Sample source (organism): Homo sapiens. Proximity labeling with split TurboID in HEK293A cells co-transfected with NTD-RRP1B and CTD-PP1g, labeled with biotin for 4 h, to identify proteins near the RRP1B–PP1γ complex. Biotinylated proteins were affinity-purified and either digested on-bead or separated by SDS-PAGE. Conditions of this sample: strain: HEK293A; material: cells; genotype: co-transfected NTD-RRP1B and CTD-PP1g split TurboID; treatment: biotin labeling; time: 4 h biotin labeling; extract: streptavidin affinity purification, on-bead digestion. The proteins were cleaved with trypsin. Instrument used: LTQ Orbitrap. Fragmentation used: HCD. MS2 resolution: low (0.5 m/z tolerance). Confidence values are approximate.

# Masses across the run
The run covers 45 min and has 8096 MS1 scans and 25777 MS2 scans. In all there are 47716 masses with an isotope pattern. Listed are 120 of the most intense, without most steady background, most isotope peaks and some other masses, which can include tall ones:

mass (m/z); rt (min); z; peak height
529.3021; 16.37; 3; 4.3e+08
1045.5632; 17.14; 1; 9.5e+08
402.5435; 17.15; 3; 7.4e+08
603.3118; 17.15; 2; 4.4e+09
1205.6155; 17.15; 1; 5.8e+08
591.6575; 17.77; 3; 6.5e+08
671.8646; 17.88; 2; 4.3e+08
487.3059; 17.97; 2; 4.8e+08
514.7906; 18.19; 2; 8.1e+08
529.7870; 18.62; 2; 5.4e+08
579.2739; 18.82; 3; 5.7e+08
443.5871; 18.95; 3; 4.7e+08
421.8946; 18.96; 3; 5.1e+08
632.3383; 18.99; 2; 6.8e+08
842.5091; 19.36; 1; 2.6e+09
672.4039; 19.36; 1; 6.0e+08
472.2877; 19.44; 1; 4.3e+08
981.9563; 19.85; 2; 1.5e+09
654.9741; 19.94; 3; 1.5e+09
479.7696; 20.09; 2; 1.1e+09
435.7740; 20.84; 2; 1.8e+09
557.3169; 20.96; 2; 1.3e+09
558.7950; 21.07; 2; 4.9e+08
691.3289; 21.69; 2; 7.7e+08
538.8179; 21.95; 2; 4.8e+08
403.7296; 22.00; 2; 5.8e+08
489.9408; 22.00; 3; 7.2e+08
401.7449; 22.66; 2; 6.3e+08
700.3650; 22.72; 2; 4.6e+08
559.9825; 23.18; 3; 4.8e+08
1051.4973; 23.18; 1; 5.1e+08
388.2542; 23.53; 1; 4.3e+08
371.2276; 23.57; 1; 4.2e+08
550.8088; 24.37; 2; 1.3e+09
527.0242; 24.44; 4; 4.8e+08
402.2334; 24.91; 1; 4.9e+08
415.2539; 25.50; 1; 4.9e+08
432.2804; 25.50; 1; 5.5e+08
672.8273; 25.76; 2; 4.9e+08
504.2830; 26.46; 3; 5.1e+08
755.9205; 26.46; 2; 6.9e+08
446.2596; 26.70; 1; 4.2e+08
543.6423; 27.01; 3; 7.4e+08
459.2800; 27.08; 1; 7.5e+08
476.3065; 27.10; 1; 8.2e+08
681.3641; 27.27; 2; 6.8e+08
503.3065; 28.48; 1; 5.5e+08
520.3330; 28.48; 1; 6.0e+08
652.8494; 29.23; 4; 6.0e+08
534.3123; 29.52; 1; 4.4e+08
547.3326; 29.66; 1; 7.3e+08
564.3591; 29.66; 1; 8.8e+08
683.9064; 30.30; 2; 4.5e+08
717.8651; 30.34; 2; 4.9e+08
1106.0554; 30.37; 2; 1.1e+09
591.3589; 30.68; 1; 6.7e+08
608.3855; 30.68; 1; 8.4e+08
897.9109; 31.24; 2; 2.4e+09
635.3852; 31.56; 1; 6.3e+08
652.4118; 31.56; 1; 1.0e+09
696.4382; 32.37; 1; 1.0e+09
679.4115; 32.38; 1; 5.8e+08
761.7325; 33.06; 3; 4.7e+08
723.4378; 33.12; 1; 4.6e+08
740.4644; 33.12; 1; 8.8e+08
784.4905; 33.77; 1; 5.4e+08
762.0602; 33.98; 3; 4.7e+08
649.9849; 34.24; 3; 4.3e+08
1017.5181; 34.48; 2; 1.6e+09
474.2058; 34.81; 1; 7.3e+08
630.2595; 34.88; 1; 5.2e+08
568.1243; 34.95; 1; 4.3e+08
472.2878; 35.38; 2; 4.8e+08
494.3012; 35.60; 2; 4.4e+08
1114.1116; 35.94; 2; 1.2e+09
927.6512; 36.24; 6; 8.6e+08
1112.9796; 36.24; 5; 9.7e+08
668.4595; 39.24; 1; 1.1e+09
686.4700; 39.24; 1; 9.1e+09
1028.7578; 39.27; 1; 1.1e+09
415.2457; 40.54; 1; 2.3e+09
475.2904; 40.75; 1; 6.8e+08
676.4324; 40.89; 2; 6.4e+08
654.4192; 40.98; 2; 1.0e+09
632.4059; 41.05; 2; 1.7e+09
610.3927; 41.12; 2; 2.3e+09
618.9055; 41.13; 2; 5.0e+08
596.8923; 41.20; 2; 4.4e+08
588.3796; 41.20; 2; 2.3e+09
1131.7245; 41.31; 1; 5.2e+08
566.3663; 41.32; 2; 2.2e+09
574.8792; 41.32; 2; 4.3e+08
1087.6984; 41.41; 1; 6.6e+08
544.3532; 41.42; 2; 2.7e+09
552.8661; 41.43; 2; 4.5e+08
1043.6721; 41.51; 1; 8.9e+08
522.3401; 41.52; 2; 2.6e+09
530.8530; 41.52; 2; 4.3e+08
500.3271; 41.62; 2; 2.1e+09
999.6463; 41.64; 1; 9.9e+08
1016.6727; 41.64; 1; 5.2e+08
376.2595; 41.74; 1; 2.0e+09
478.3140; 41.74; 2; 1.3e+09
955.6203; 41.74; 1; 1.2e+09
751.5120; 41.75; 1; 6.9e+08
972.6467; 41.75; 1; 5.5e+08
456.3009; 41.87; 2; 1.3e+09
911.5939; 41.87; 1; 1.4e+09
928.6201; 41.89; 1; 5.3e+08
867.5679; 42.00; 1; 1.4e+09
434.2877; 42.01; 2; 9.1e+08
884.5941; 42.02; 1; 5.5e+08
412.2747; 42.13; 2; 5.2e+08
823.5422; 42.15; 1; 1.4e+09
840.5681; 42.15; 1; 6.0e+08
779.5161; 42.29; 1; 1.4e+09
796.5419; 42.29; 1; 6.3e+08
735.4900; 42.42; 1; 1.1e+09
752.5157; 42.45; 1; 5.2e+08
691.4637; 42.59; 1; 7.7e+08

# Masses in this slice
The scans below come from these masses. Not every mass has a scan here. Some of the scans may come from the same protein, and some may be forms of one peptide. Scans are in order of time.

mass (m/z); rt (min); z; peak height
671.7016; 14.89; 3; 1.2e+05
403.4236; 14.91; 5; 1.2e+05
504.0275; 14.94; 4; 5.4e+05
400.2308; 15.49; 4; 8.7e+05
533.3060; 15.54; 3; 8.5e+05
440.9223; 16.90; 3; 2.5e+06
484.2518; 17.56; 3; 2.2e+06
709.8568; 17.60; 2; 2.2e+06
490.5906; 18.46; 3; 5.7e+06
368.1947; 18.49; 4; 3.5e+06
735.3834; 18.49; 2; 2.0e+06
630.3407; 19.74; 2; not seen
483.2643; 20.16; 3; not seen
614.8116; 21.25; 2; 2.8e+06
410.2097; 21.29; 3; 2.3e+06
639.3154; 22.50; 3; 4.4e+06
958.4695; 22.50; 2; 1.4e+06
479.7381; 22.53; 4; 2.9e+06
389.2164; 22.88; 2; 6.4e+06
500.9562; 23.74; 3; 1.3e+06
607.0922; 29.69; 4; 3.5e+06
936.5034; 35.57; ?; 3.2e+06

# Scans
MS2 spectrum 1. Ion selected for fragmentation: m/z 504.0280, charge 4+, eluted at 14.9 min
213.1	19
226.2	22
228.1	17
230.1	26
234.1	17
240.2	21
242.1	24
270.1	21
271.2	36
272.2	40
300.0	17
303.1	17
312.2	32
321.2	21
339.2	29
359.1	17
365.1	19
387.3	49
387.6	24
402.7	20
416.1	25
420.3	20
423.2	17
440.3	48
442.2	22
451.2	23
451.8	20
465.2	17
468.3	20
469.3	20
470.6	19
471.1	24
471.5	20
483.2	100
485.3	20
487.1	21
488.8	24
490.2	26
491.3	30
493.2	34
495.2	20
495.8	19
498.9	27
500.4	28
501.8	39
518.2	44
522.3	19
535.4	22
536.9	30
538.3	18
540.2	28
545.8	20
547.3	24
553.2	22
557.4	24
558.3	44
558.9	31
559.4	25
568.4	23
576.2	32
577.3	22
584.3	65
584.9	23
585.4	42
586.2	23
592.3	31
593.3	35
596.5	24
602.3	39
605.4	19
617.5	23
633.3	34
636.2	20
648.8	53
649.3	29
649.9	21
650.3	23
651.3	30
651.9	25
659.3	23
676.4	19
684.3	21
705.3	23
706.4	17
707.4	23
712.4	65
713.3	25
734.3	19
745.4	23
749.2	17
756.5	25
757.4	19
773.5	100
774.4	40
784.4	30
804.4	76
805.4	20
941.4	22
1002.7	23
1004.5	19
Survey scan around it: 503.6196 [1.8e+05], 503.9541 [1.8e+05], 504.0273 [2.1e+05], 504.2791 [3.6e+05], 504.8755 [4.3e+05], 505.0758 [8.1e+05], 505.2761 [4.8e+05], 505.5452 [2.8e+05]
Peptide call: RNPDTQWITKPVHKHR
Confidence in the match: confident, 99%
From: Large ribosomal subunit protein eL15 (RPL15, P61313)
Peak labels:
312.2 y2+
440.3 y3+
676.4 y5+
773.5 y6+
387.3 y6++
1002.7 y8+
501.8 y8++
558.3 y9++
651.3 y10++
271.2 b2+
483.2 b4+
584.3 b5+
712.4 b6+
756.5 y6-NH3+
465.2 b4-H2O+
713.3 b6+ isotope
774.4 y6+ isotope

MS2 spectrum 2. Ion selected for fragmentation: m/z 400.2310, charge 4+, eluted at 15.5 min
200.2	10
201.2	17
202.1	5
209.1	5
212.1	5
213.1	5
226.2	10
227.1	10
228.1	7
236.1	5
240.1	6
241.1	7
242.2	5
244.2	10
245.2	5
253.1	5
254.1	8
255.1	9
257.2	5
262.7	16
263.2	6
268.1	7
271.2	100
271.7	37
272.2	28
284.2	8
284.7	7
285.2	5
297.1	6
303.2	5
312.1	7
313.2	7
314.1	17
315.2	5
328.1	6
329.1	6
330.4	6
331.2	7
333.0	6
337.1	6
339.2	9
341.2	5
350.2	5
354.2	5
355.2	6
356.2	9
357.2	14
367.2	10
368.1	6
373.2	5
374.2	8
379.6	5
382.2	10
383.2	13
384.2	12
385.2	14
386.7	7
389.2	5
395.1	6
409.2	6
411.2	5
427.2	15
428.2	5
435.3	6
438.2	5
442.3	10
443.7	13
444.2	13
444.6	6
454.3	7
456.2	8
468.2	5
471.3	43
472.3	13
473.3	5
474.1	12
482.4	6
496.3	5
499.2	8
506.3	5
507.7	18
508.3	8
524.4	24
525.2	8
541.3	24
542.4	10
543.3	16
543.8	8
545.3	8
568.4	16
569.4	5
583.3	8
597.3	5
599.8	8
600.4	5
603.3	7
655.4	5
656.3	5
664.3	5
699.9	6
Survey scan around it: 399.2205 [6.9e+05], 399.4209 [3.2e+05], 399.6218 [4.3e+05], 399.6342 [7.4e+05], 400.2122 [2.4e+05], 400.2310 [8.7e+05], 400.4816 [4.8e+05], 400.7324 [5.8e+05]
Peptide call: AKAELAKETDPLRR
Confidence in the match: confident, 99%
From: DNA polymerase delta catalytic subunit (POLD1, P28340)
Peak labels:
331.2 y2+
541.3 y4+
271.7 y4++
443.7 y7++
507.7 y8++
543.3 y9++
200.2 b2+
271.2 b3+
471.3 b9++
524.4 y4-NH3+
382.2 b4-H2O+
383.2 b4-NH3+
525.2 y4-NH3+ isotope
542.4 y4+ isotope

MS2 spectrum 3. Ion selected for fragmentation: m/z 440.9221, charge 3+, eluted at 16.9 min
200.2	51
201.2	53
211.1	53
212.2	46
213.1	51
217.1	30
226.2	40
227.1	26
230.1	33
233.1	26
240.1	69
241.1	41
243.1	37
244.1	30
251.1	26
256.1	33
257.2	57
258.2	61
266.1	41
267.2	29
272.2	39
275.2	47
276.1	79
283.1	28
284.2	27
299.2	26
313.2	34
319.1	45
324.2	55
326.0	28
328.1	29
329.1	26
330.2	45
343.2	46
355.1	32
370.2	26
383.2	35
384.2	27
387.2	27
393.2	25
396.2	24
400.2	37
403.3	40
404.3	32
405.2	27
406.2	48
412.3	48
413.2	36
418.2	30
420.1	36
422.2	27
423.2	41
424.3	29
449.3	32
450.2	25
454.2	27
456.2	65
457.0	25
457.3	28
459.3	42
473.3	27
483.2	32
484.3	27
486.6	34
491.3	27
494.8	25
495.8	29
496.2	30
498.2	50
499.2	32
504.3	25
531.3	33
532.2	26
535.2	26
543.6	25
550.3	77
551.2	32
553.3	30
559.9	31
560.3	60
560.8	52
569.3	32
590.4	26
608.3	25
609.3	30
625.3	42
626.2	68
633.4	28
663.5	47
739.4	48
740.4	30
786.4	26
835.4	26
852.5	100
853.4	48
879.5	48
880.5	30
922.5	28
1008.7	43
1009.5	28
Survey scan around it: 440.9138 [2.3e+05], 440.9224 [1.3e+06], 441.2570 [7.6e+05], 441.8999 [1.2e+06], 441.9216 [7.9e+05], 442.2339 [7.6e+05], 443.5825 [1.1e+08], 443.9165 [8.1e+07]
Peptide call: LAQETDIFKKK
Confidence in the match: leaning, 75%
From: 40S small subunit processome assembly factor 1 (FSAF1, Q8NDD1), if the peptide is right
Peak labels:
275.2 y2+
403.3 y3+
550.3 y4+
663.5 y5+
879.5 y7+
1008.7 y8+
569.3 y9++
313.2 b3+
272.2 b5++
551.2 y4+ isotope
880.5 y7+ isotope
1009.5 y8+ isotope

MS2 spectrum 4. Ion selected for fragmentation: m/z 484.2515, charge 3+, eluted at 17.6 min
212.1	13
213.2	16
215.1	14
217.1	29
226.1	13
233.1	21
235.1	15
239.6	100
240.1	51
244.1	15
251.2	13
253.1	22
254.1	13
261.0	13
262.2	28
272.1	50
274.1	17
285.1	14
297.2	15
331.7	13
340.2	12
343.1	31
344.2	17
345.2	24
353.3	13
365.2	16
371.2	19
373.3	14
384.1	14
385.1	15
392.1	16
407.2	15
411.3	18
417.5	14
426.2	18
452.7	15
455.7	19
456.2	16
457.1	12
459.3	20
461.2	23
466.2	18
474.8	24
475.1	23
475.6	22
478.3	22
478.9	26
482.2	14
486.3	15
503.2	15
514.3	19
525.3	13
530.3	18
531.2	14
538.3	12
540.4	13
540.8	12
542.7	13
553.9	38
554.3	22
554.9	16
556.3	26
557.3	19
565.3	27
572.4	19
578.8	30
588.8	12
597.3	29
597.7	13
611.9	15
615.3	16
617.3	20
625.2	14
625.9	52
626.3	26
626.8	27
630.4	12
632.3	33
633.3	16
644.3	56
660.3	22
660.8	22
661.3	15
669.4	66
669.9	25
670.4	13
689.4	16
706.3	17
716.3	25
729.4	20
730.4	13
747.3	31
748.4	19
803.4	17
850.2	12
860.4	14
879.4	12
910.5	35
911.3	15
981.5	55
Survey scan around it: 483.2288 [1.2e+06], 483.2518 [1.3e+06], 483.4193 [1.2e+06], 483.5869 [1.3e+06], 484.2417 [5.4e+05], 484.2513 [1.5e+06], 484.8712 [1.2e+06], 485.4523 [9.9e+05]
Peptide call: [Acetyl]-ASGSGTKNLDFRR
Confidence in the match: confident, 99%
From: Zinc finger matrin-type protein 2 (ZMAT2, Q96NC0)
Peak labels:
478.3 y3+
239.6 y3++
706.3 y5+
474.8 y7++
525.3 y8++
553.9 y9++
597.3 y10++
625.9 y11++
669.4 y12++
345.2 b4+
503.2 b6+
373.3 b8++

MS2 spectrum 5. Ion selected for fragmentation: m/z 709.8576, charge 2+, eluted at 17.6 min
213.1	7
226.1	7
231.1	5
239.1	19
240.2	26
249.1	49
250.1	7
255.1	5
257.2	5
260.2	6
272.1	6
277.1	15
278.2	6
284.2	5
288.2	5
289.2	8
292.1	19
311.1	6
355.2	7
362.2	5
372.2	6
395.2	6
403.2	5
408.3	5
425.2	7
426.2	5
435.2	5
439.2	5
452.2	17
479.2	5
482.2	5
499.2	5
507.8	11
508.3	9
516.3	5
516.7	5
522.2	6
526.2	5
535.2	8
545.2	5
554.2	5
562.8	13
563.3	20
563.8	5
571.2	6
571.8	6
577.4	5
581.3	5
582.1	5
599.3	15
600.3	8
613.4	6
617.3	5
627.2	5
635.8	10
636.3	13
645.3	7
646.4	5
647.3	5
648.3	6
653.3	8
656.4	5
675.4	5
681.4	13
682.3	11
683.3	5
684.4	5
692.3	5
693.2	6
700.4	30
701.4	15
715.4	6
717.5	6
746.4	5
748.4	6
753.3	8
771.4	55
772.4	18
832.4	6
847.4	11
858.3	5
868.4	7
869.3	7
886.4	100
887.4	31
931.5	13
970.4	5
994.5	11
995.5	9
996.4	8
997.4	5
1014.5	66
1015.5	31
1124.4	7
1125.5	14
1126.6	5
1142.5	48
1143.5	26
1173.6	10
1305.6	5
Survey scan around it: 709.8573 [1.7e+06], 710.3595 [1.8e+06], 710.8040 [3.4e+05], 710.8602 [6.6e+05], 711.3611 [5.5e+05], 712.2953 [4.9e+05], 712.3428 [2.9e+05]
Peptide call: IYQKDATFYNR
Confidence in the match: confident, 99%
From: Protein KRI1 homolog (KRI1, Q8N9T8)
Peak labels:
289.2 y2+
452.2 y3+
599.3 y4+
700.4 y5+
771.4 y6+
886.4 y7+
1014.5 y8+
507.8 y8++
1142.5 y9+
1305.6 y10+
653.3 y10++
277.1 b2+
648.3 b5+
581.3 y4-H2O+
868.4 y7-H2O+
1125.5 y9-NH3+
562.8 y9-H2O++
516.3 b4-NH3+
249.1 a2+
600.3 y4+ isotope
772.4 y6+ isotope
887.4 y7+ isotope
1015.5 y8+ isotope
1126.6 y9-NH3+ isotope
1143.5 y9+ isotope

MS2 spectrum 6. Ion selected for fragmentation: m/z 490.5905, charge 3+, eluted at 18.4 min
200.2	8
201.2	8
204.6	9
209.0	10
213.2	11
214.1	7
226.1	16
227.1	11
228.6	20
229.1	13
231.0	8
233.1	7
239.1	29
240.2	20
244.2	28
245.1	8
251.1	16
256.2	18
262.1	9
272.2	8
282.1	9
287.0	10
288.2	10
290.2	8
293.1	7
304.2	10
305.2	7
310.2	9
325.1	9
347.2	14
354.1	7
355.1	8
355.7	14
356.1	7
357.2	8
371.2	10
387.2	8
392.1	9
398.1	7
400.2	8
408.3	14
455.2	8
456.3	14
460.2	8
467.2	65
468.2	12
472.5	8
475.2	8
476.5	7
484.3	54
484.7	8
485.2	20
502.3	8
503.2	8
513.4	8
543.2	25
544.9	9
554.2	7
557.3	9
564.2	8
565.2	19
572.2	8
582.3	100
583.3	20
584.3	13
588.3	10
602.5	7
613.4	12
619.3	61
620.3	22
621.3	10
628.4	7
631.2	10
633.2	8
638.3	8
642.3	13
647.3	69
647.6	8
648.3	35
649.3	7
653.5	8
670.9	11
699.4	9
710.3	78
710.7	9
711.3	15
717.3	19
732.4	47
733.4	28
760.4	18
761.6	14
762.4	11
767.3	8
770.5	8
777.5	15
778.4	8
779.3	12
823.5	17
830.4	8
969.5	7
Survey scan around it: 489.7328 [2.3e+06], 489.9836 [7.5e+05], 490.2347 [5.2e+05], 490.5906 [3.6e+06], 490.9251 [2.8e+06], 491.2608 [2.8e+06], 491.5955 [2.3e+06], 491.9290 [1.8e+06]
Peptide call: VRPMYLKDYER
Confidence in the match: confident, 99%
From: Protein KRI1 homolog (KRI1, Q8N9T8)
Peak labels:
304.2 y2+
467.2 y3+
582.3 y4+
710.3 y5+
355.7 y5++
823.5 y6+
256.2 b2+
484.3 b4+
647.3 b5+
760.4 b6+
502.3 b8++
564.2 y4-H2O+
565.2 y4-NH3+
969.5 y7-NH3+
239.1 b2-NH3+
456.3 a4+
468.2 y3+ isotope
583.3 y4+ isotope

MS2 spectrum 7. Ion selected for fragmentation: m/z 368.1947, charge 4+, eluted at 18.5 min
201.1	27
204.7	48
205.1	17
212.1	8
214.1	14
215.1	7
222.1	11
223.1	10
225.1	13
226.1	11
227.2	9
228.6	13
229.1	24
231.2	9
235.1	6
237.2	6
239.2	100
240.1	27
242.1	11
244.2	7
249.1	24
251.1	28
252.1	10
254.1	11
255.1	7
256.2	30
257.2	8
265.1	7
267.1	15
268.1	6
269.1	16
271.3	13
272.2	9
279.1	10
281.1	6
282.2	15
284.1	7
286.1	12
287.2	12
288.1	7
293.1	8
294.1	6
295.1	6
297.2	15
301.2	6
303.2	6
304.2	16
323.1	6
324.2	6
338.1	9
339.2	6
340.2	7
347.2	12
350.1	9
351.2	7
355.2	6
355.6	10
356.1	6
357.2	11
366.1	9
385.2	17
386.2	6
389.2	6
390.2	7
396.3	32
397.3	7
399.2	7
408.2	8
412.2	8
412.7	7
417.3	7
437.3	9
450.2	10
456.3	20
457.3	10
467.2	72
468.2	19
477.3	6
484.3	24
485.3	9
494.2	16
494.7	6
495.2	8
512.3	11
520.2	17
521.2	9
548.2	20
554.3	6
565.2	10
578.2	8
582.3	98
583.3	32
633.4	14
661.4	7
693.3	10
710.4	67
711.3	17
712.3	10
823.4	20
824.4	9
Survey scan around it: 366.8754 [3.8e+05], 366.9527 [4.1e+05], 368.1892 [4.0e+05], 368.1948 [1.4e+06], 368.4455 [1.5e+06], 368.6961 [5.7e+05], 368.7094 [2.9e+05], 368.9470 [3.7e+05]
The same neutral mass as scan 6, at another charge and at about the same time. The peaks in common include that scan's b2+, b4+, y2+, y3+, y4+, y5+, y5++ and y6+.
Peptide call: VRPMYLKDYER
Confidence in the match: confident, 99%
From: Protein KRI1 homolog (KRI1, Q8N9T8)
Peak labels:
304.2 y2+
467.2 y3+
582.3 y4+
710.4 y5+
355.6 y5++
823.4 y6+
412.2 y6++
256.2 b2+
484.3 b4+
324.2 b5++
286.1 y2-H2O+
287.2 y2-NH3+
450.2 y3-NH3+
565.2 y4-NH3+
239.2 b2-NH3+
468.2 y3+ isotope
485.3 b4+ isotope
583.3 y4+ isotope
711.3 y5+ isotope
824.4 y6+ isotope

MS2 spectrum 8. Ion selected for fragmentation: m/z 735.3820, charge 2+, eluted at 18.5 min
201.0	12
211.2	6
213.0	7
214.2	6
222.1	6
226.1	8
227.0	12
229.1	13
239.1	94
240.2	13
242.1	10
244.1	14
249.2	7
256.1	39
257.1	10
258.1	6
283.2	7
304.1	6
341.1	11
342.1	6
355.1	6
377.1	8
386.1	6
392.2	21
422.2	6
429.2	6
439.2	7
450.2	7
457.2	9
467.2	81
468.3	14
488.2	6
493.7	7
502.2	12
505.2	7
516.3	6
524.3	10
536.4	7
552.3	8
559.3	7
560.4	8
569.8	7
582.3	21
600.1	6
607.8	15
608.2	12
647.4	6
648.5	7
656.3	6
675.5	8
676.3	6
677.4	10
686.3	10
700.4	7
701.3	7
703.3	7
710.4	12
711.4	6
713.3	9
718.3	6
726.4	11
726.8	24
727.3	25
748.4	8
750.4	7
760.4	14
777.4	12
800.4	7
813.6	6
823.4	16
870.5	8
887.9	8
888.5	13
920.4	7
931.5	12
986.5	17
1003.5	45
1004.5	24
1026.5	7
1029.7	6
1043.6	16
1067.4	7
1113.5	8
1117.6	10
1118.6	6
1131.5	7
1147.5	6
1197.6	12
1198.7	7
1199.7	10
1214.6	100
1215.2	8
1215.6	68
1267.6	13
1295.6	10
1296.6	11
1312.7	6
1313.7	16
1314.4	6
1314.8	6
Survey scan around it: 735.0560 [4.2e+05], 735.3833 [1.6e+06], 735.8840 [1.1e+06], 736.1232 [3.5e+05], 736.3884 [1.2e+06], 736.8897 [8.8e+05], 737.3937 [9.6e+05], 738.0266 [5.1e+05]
The same neutral mass as scan 6, at another charge and at about the same time. Recurring here: scan 6's b5+, b6+, b8++, y2+, y3+, y4+, y5+ and y6+.
Peptide call: VRPMYLKDYER
Confidence in the match: confident, 99%
From: Protein KRI1 homolog (KRI1, Q8N9T8)
Peak labels:
304.1 y2+
467.2 y3+
582.3 y4+
710.4 y5+
823.4 y6+
986.5 y7+
1117.6 y8+
559.3 y8++
1214.6 y9+
607.8 y9++
256.1 b2+
647.4 b5+
760.4 b6+
888.5 b7+
1003.5 b8+
502.2 b8++
1295.6 b10+
450.2 y3-NH3+
1197.6 y9-NH3+
239.1 b2-NH3+
870.5 b7-H2O+
1267.6 a10+
726.4 parent-H2O++
468.3 y3+ isotope
711.4 y5+ isotope
1004.5 b8+ isotope
1118.6 y8+ isotope
1198.7 y9-NH3+ isotope

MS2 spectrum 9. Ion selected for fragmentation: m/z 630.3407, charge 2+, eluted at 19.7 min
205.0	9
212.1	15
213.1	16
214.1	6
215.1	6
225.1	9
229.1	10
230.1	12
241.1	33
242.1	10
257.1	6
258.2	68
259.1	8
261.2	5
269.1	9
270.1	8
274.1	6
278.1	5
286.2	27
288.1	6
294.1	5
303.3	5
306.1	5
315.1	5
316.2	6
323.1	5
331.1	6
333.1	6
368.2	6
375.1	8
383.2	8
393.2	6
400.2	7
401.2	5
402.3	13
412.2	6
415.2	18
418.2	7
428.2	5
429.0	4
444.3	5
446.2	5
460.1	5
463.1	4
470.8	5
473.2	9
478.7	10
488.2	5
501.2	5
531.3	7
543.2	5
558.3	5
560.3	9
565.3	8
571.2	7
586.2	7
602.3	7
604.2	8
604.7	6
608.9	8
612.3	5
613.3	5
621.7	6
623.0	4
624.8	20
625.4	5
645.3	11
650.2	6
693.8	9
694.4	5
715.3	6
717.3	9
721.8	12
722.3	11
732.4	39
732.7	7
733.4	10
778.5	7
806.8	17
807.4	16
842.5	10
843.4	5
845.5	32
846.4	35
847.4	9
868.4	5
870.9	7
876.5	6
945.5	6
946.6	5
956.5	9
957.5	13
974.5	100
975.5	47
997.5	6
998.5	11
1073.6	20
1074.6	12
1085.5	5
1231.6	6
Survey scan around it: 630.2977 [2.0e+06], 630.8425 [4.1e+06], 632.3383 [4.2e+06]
Peptide call: WVEISNEVRK
Confidence in the match: confident, 99%
From: Nucleolar transcription factor 1 (UBTF, P17480)
Peak labels:
303.3 y2+
402.3 y3+
531.3 y4+
645.3 y5+
732.4 y6+
845.5 y7+
974.5 y8+
1073.6 y9+
286.2 b2+
415.2 b3+
715.3 y6-NH3+
956.5 y8-H2O+
269.1 b2-NH3+
258.2 a2+
1085.5 a9+
957.5 b8+ or y8-NH3+
975.5 y8+ isotope
1074.6 y9+ isotope

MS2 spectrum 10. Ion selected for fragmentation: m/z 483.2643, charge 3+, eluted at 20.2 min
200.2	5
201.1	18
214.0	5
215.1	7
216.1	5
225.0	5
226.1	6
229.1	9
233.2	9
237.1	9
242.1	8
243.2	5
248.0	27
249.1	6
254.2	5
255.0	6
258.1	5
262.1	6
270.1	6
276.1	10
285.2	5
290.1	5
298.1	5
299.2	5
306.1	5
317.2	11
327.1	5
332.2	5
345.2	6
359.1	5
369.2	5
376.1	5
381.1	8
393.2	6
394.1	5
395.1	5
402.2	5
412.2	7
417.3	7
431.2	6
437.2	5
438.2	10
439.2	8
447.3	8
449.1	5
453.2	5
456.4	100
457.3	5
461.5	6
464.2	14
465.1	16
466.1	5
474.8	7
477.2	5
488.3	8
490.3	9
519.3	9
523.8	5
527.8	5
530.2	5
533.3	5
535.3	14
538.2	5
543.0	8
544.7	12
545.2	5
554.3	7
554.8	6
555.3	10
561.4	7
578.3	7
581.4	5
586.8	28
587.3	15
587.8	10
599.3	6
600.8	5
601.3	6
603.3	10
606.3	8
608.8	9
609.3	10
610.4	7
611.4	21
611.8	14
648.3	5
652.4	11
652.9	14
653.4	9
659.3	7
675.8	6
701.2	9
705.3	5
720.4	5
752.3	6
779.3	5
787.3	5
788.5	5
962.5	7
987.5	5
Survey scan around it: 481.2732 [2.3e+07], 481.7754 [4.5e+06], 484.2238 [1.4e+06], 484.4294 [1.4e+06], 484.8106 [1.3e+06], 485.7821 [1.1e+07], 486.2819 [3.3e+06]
Peptide call: GSSQLRVNAAFAAR
Confidence in the match: confident, 98%
From: Protein KRI1 homolog (KRI1, Q8N9T8)
Peak labels:
317.2 y3+
464.2 y4+
535.3 y5+
606.3 y6+
720.4 y7+
488.3 y9++
544.7 y10++
609.3 y11++
652.4 y12++
229.1 y2-NH3+
456.4 b5-NH3+
611.4 b6-H2O+

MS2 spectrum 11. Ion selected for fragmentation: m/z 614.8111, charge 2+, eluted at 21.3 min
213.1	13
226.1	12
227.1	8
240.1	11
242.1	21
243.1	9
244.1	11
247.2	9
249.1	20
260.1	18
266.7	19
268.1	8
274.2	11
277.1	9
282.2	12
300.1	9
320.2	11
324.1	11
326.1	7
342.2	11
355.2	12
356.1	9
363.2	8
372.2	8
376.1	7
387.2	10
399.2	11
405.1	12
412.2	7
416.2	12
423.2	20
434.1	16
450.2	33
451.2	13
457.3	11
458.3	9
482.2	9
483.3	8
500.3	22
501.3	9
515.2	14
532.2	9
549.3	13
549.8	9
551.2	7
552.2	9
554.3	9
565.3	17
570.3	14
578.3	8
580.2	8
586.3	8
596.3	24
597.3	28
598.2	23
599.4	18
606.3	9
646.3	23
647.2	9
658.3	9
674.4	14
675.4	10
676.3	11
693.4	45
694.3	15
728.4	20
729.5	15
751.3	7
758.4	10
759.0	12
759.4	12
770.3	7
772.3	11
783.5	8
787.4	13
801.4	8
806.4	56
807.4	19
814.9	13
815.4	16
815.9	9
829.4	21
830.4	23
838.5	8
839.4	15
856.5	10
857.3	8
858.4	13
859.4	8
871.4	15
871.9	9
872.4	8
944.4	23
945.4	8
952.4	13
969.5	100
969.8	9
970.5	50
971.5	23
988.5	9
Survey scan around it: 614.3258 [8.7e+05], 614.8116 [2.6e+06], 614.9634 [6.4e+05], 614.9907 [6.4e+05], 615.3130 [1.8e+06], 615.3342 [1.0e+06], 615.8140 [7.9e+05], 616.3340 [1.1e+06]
Peptide call: MKYIQDFQR
Confidence in the match: confident, 99%
From: Nucleolar transcription factor 1 (UBTF, P17480)
Peak labels:
450.2 y3+
565.3 y4+
693.4 y5+
806.4 y6+
969.5 y7+
260.1 b2+
423.2 b3+
676.3 y5-NH3+
952.4 y7-NH3+
242.1 b2-H2O+
405.1 b3-H2O+
751.3 a6+
451.2 y3+ isotope
694.3 y5+ isotope
807.4 y6+ isotope

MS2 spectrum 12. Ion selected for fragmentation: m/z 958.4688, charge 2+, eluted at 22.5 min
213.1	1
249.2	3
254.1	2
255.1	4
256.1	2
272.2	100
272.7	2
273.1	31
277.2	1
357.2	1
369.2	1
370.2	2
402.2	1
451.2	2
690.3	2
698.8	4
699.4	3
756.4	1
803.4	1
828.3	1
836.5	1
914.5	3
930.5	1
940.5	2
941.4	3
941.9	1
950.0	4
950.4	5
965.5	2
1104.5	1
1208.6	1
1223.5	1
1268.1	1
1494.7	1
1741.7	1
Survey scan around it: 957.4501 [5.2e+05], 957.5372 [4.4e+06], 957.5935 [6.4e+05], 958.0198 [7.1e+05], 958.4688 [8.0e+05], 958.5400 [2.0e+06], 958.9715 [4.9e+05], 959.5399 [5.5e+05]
Peptide call: YIQDFQREKQEFER
Confidence in the match: fairly confident, 90%
From: Nucleolar transcription factor 1 (UBTF, P17480)
Peak labels:
451.2 y3+
836.5 y6+
698.8 y10++
1208.6 b9+
249.2 a2+
950.4 parent-NH3++

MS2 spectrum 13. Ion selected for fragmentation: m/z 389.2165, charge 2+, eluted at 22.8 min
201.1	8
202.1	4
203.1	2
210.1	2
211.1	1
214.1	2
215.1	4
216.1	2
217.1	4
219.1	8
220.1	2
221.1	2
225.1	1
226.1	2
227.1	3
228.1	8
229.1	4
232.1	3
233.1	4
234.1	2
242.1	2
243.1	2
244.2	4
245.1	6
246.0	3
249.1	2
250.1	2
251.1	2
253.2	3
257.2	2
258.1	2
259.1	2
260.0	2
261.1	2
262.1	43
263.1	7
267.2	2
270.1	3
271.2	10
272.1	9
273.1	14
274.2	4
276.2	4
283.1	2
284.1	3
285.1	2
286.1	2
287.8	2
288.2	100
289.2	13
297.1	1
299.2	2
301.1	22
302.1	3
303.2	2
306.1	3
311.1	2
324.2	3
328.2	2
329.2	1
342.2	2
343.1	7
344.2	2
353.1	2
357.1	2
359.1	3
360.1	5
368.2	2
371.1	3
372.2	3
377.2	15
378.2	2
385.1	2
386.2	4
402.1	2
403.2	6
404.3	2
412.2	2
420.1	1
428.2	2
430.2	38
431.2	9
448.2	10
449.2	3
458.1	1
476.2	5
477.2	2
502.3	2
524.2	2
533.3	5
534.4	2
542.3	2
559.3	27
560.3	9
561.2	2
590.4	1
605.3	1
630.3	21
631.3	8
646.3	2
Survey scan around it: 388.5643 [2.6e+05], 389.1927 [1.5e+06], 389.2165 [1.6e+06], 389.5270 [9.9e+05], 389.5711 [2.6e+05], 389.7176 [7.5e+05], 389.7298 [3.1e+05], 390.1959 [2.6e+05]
Peptide call: FAGVDIR
Confidence in the match: leaning, 75%
From: Small ribosomal subunit protein uS9 (RPS16, P62249), if the peptide is right
Peak labels:
288.2 y2+
403.2 y3+
559.3 y5+
630.3 y6+
219.1 b2+
276.2 b3+
542.3 y5-NH3+
201.1 b2-H2O+
357.1 b4-H2O+
271.2 y2-NH3+ or y5-H2O++
404.3 y3+ isotope
560.3 y5+ isotope
631.3 y6+ isotope

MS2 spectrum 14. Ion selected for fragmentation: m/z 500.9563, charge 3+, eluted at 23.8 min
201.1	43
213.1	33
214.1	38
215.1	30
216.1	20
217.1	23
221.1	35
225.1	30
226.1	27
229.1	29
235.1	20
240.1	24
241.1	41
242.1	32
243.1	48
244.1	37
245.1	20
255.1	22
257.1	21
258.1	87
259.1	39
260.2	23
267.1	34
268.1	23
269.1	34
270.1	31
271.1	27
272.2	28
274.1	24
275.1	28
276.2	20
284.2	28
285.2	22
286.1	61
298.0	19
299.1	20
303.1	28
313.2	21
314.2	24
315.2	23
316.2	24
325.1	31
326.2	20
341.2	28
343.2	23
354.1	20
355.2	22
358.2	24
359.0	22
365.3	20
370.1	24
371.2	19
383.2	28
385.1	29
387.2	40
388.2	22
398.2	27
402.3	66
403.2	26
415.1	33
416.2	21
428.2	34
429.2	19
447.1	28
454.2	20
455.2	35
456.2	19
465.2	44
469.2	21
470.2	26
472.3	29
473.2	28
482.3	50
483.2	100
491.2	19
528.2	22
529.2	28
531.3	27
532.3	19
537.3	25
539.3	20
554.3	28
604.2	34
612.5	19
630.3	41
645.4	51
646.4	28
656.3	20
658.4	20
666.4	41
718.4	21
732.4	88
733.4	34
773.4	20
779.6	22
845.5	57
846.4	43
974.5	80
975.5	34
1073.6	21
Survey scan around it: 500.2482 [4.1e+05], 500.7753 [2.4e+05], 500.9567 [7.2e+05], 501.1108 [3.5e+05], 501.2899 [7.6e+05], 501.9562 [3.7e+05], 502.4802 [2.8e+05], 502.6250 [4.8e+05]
Against scan 9, this peptide measures about 241.18 Da heavier. The peaks in common include that scan's y2+, y3+, y4+, y5+, y6+, y7+, y8+ and y9+. Shifted by that mass: scan 9's b3+ to 656.3 (b5+ here).
Peptide call: LKWVEISNEVRK
Confidence in the match: confident, 99%
From: Nucleolar transcription factor 1 (UBTF, P17480)
Peak labels:
303.1 y2+
402.3 y3+
531.3 y4+
645.4 y5+
732.4 y6+
845.5 y7+
974.5 y8+
1073.6 y9+
537.3 y9++
630.3 y10++
428.2 b3+
656.3 b5+
214.1 a2+
646.4 y5+ isotope
733.4 y6+ isotope
975.5 y8+ isotope

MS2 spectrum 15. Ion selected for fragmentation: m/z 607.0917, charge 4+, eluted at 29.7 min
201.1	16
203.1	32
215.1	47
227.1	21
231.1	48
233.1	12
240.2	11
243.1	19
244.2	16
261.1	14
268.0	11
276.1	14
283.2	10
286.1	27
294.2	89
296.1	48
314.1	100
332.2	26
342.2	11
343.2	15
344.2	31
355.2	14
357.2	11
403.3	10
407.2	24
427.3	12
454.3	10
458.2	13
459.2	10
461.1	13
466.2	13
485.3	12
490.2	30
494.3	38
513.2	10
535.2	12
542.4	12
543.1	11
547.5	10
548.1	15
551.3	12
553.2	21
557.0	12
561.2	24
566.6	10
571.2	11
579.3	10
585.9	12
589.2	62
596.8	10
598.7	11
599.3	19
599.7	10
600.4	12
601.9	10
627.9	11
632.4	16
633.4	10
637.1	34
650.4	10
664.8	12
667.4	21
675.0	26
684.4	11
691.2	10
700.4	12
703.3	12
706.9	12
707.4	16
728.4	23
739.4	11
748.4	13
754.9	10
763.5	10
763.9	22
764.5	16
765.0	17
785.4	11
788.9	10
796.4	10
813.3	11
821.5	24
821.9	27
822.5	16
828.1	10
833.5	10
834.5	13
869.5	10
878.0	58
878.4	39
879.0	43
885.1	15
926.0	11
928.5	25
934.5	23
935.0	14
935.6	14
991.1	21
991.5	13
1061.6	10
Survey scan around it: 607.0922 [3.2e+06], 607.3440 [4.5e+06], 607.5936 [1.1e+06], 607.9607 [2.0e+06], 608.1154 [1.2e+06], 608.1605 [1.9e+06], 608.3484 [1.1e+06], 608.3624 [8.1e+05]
Peptide call: TLTELILDAQEHVKNPYKGKK
Confidence in the match: confident, 99%
From: Nucleolar transcription factor 1 (UBTF, P17480)
Peak labels:
332.2 y3+
834.5 y7+
1061.6 y9+
728.4 y12++
763.9 y13++
821.5 y14++
878.0 y15++
934.5 y16++
991.1 y17++
215.1 b2+
796.4 b14++
314.1 y3-H2O+

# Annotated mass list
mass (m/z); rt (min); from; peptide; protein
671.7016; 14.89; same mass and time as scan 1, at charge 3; RNPDTQWITKPVHKHR; RPL15
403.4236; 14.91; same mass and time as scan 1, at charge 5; RNPDTQWITKPVHKHR; RPL15
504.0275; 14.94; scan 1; RNPDTQWITKPVHKHR; RPL15
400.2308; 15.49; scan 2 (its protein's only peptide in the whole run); AKAELAKETDPLRR; POLD1 (rests on one peptide)
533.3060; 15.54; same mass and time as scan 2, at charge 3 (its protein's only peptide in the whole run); AKAELAKETDPLRR; POLD1 (rests on one peptide)
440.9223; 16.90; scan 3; LAQETDIFKKK (uncertain); FSAF1, if the peptide is right
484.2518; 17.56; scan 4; [Acetyl]-ASGSGTKNLDFRR; ZMAT2
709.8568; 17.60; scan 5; IYQKDATFYNR; KRI1
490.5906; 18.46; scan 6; VRPMYLKDYER; KRI1
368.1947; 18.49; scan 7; VRPMYLKDYER; KRI1
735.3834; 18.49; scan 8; VRPMYLKDYER; KRI1
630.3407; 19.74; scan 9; WVEISNEVRK; UBTF
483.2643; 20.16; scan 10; GSSQLRVNAAFAAR; KRI1
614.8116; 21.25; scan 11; MKYIQDFQR; UBTF
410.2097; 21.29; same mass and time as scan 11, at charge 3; MKYIQDFQR; UBTF
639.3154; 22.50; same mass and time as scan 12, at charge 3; YIQDFQREKQEFER; UBTF
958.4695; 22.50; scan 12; YIQDFQREKQEFER; UBTF
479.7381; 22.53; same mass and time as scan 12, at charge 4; YIQDFQREKQEFER; UBTF
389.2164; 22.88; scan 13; FAGVDIR (uncertain); RPS16, if the peptide is right
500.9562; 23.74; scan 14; LKWVEISNEVRK; UBTF
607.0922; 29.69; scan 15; TLTELILDAQEHVKNPYKGKK; UBTF
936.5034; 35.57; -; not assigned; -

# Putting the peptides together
- Scans 5, 6, 7, 8 and 10: 3 peptides of Protein KRI1 homolog (KRI1, Q8N9T8). These scans cover residues 6-19, 80-90 and 110-120 of its 703 residues.
- Scans 9, 11, 12, 14 and 15: 5 peptides of Nucleolar transcription factor 1 (UBTF, P17480). These scans cover residues 70-81, 84-104 and 159-174 of its 764 residues.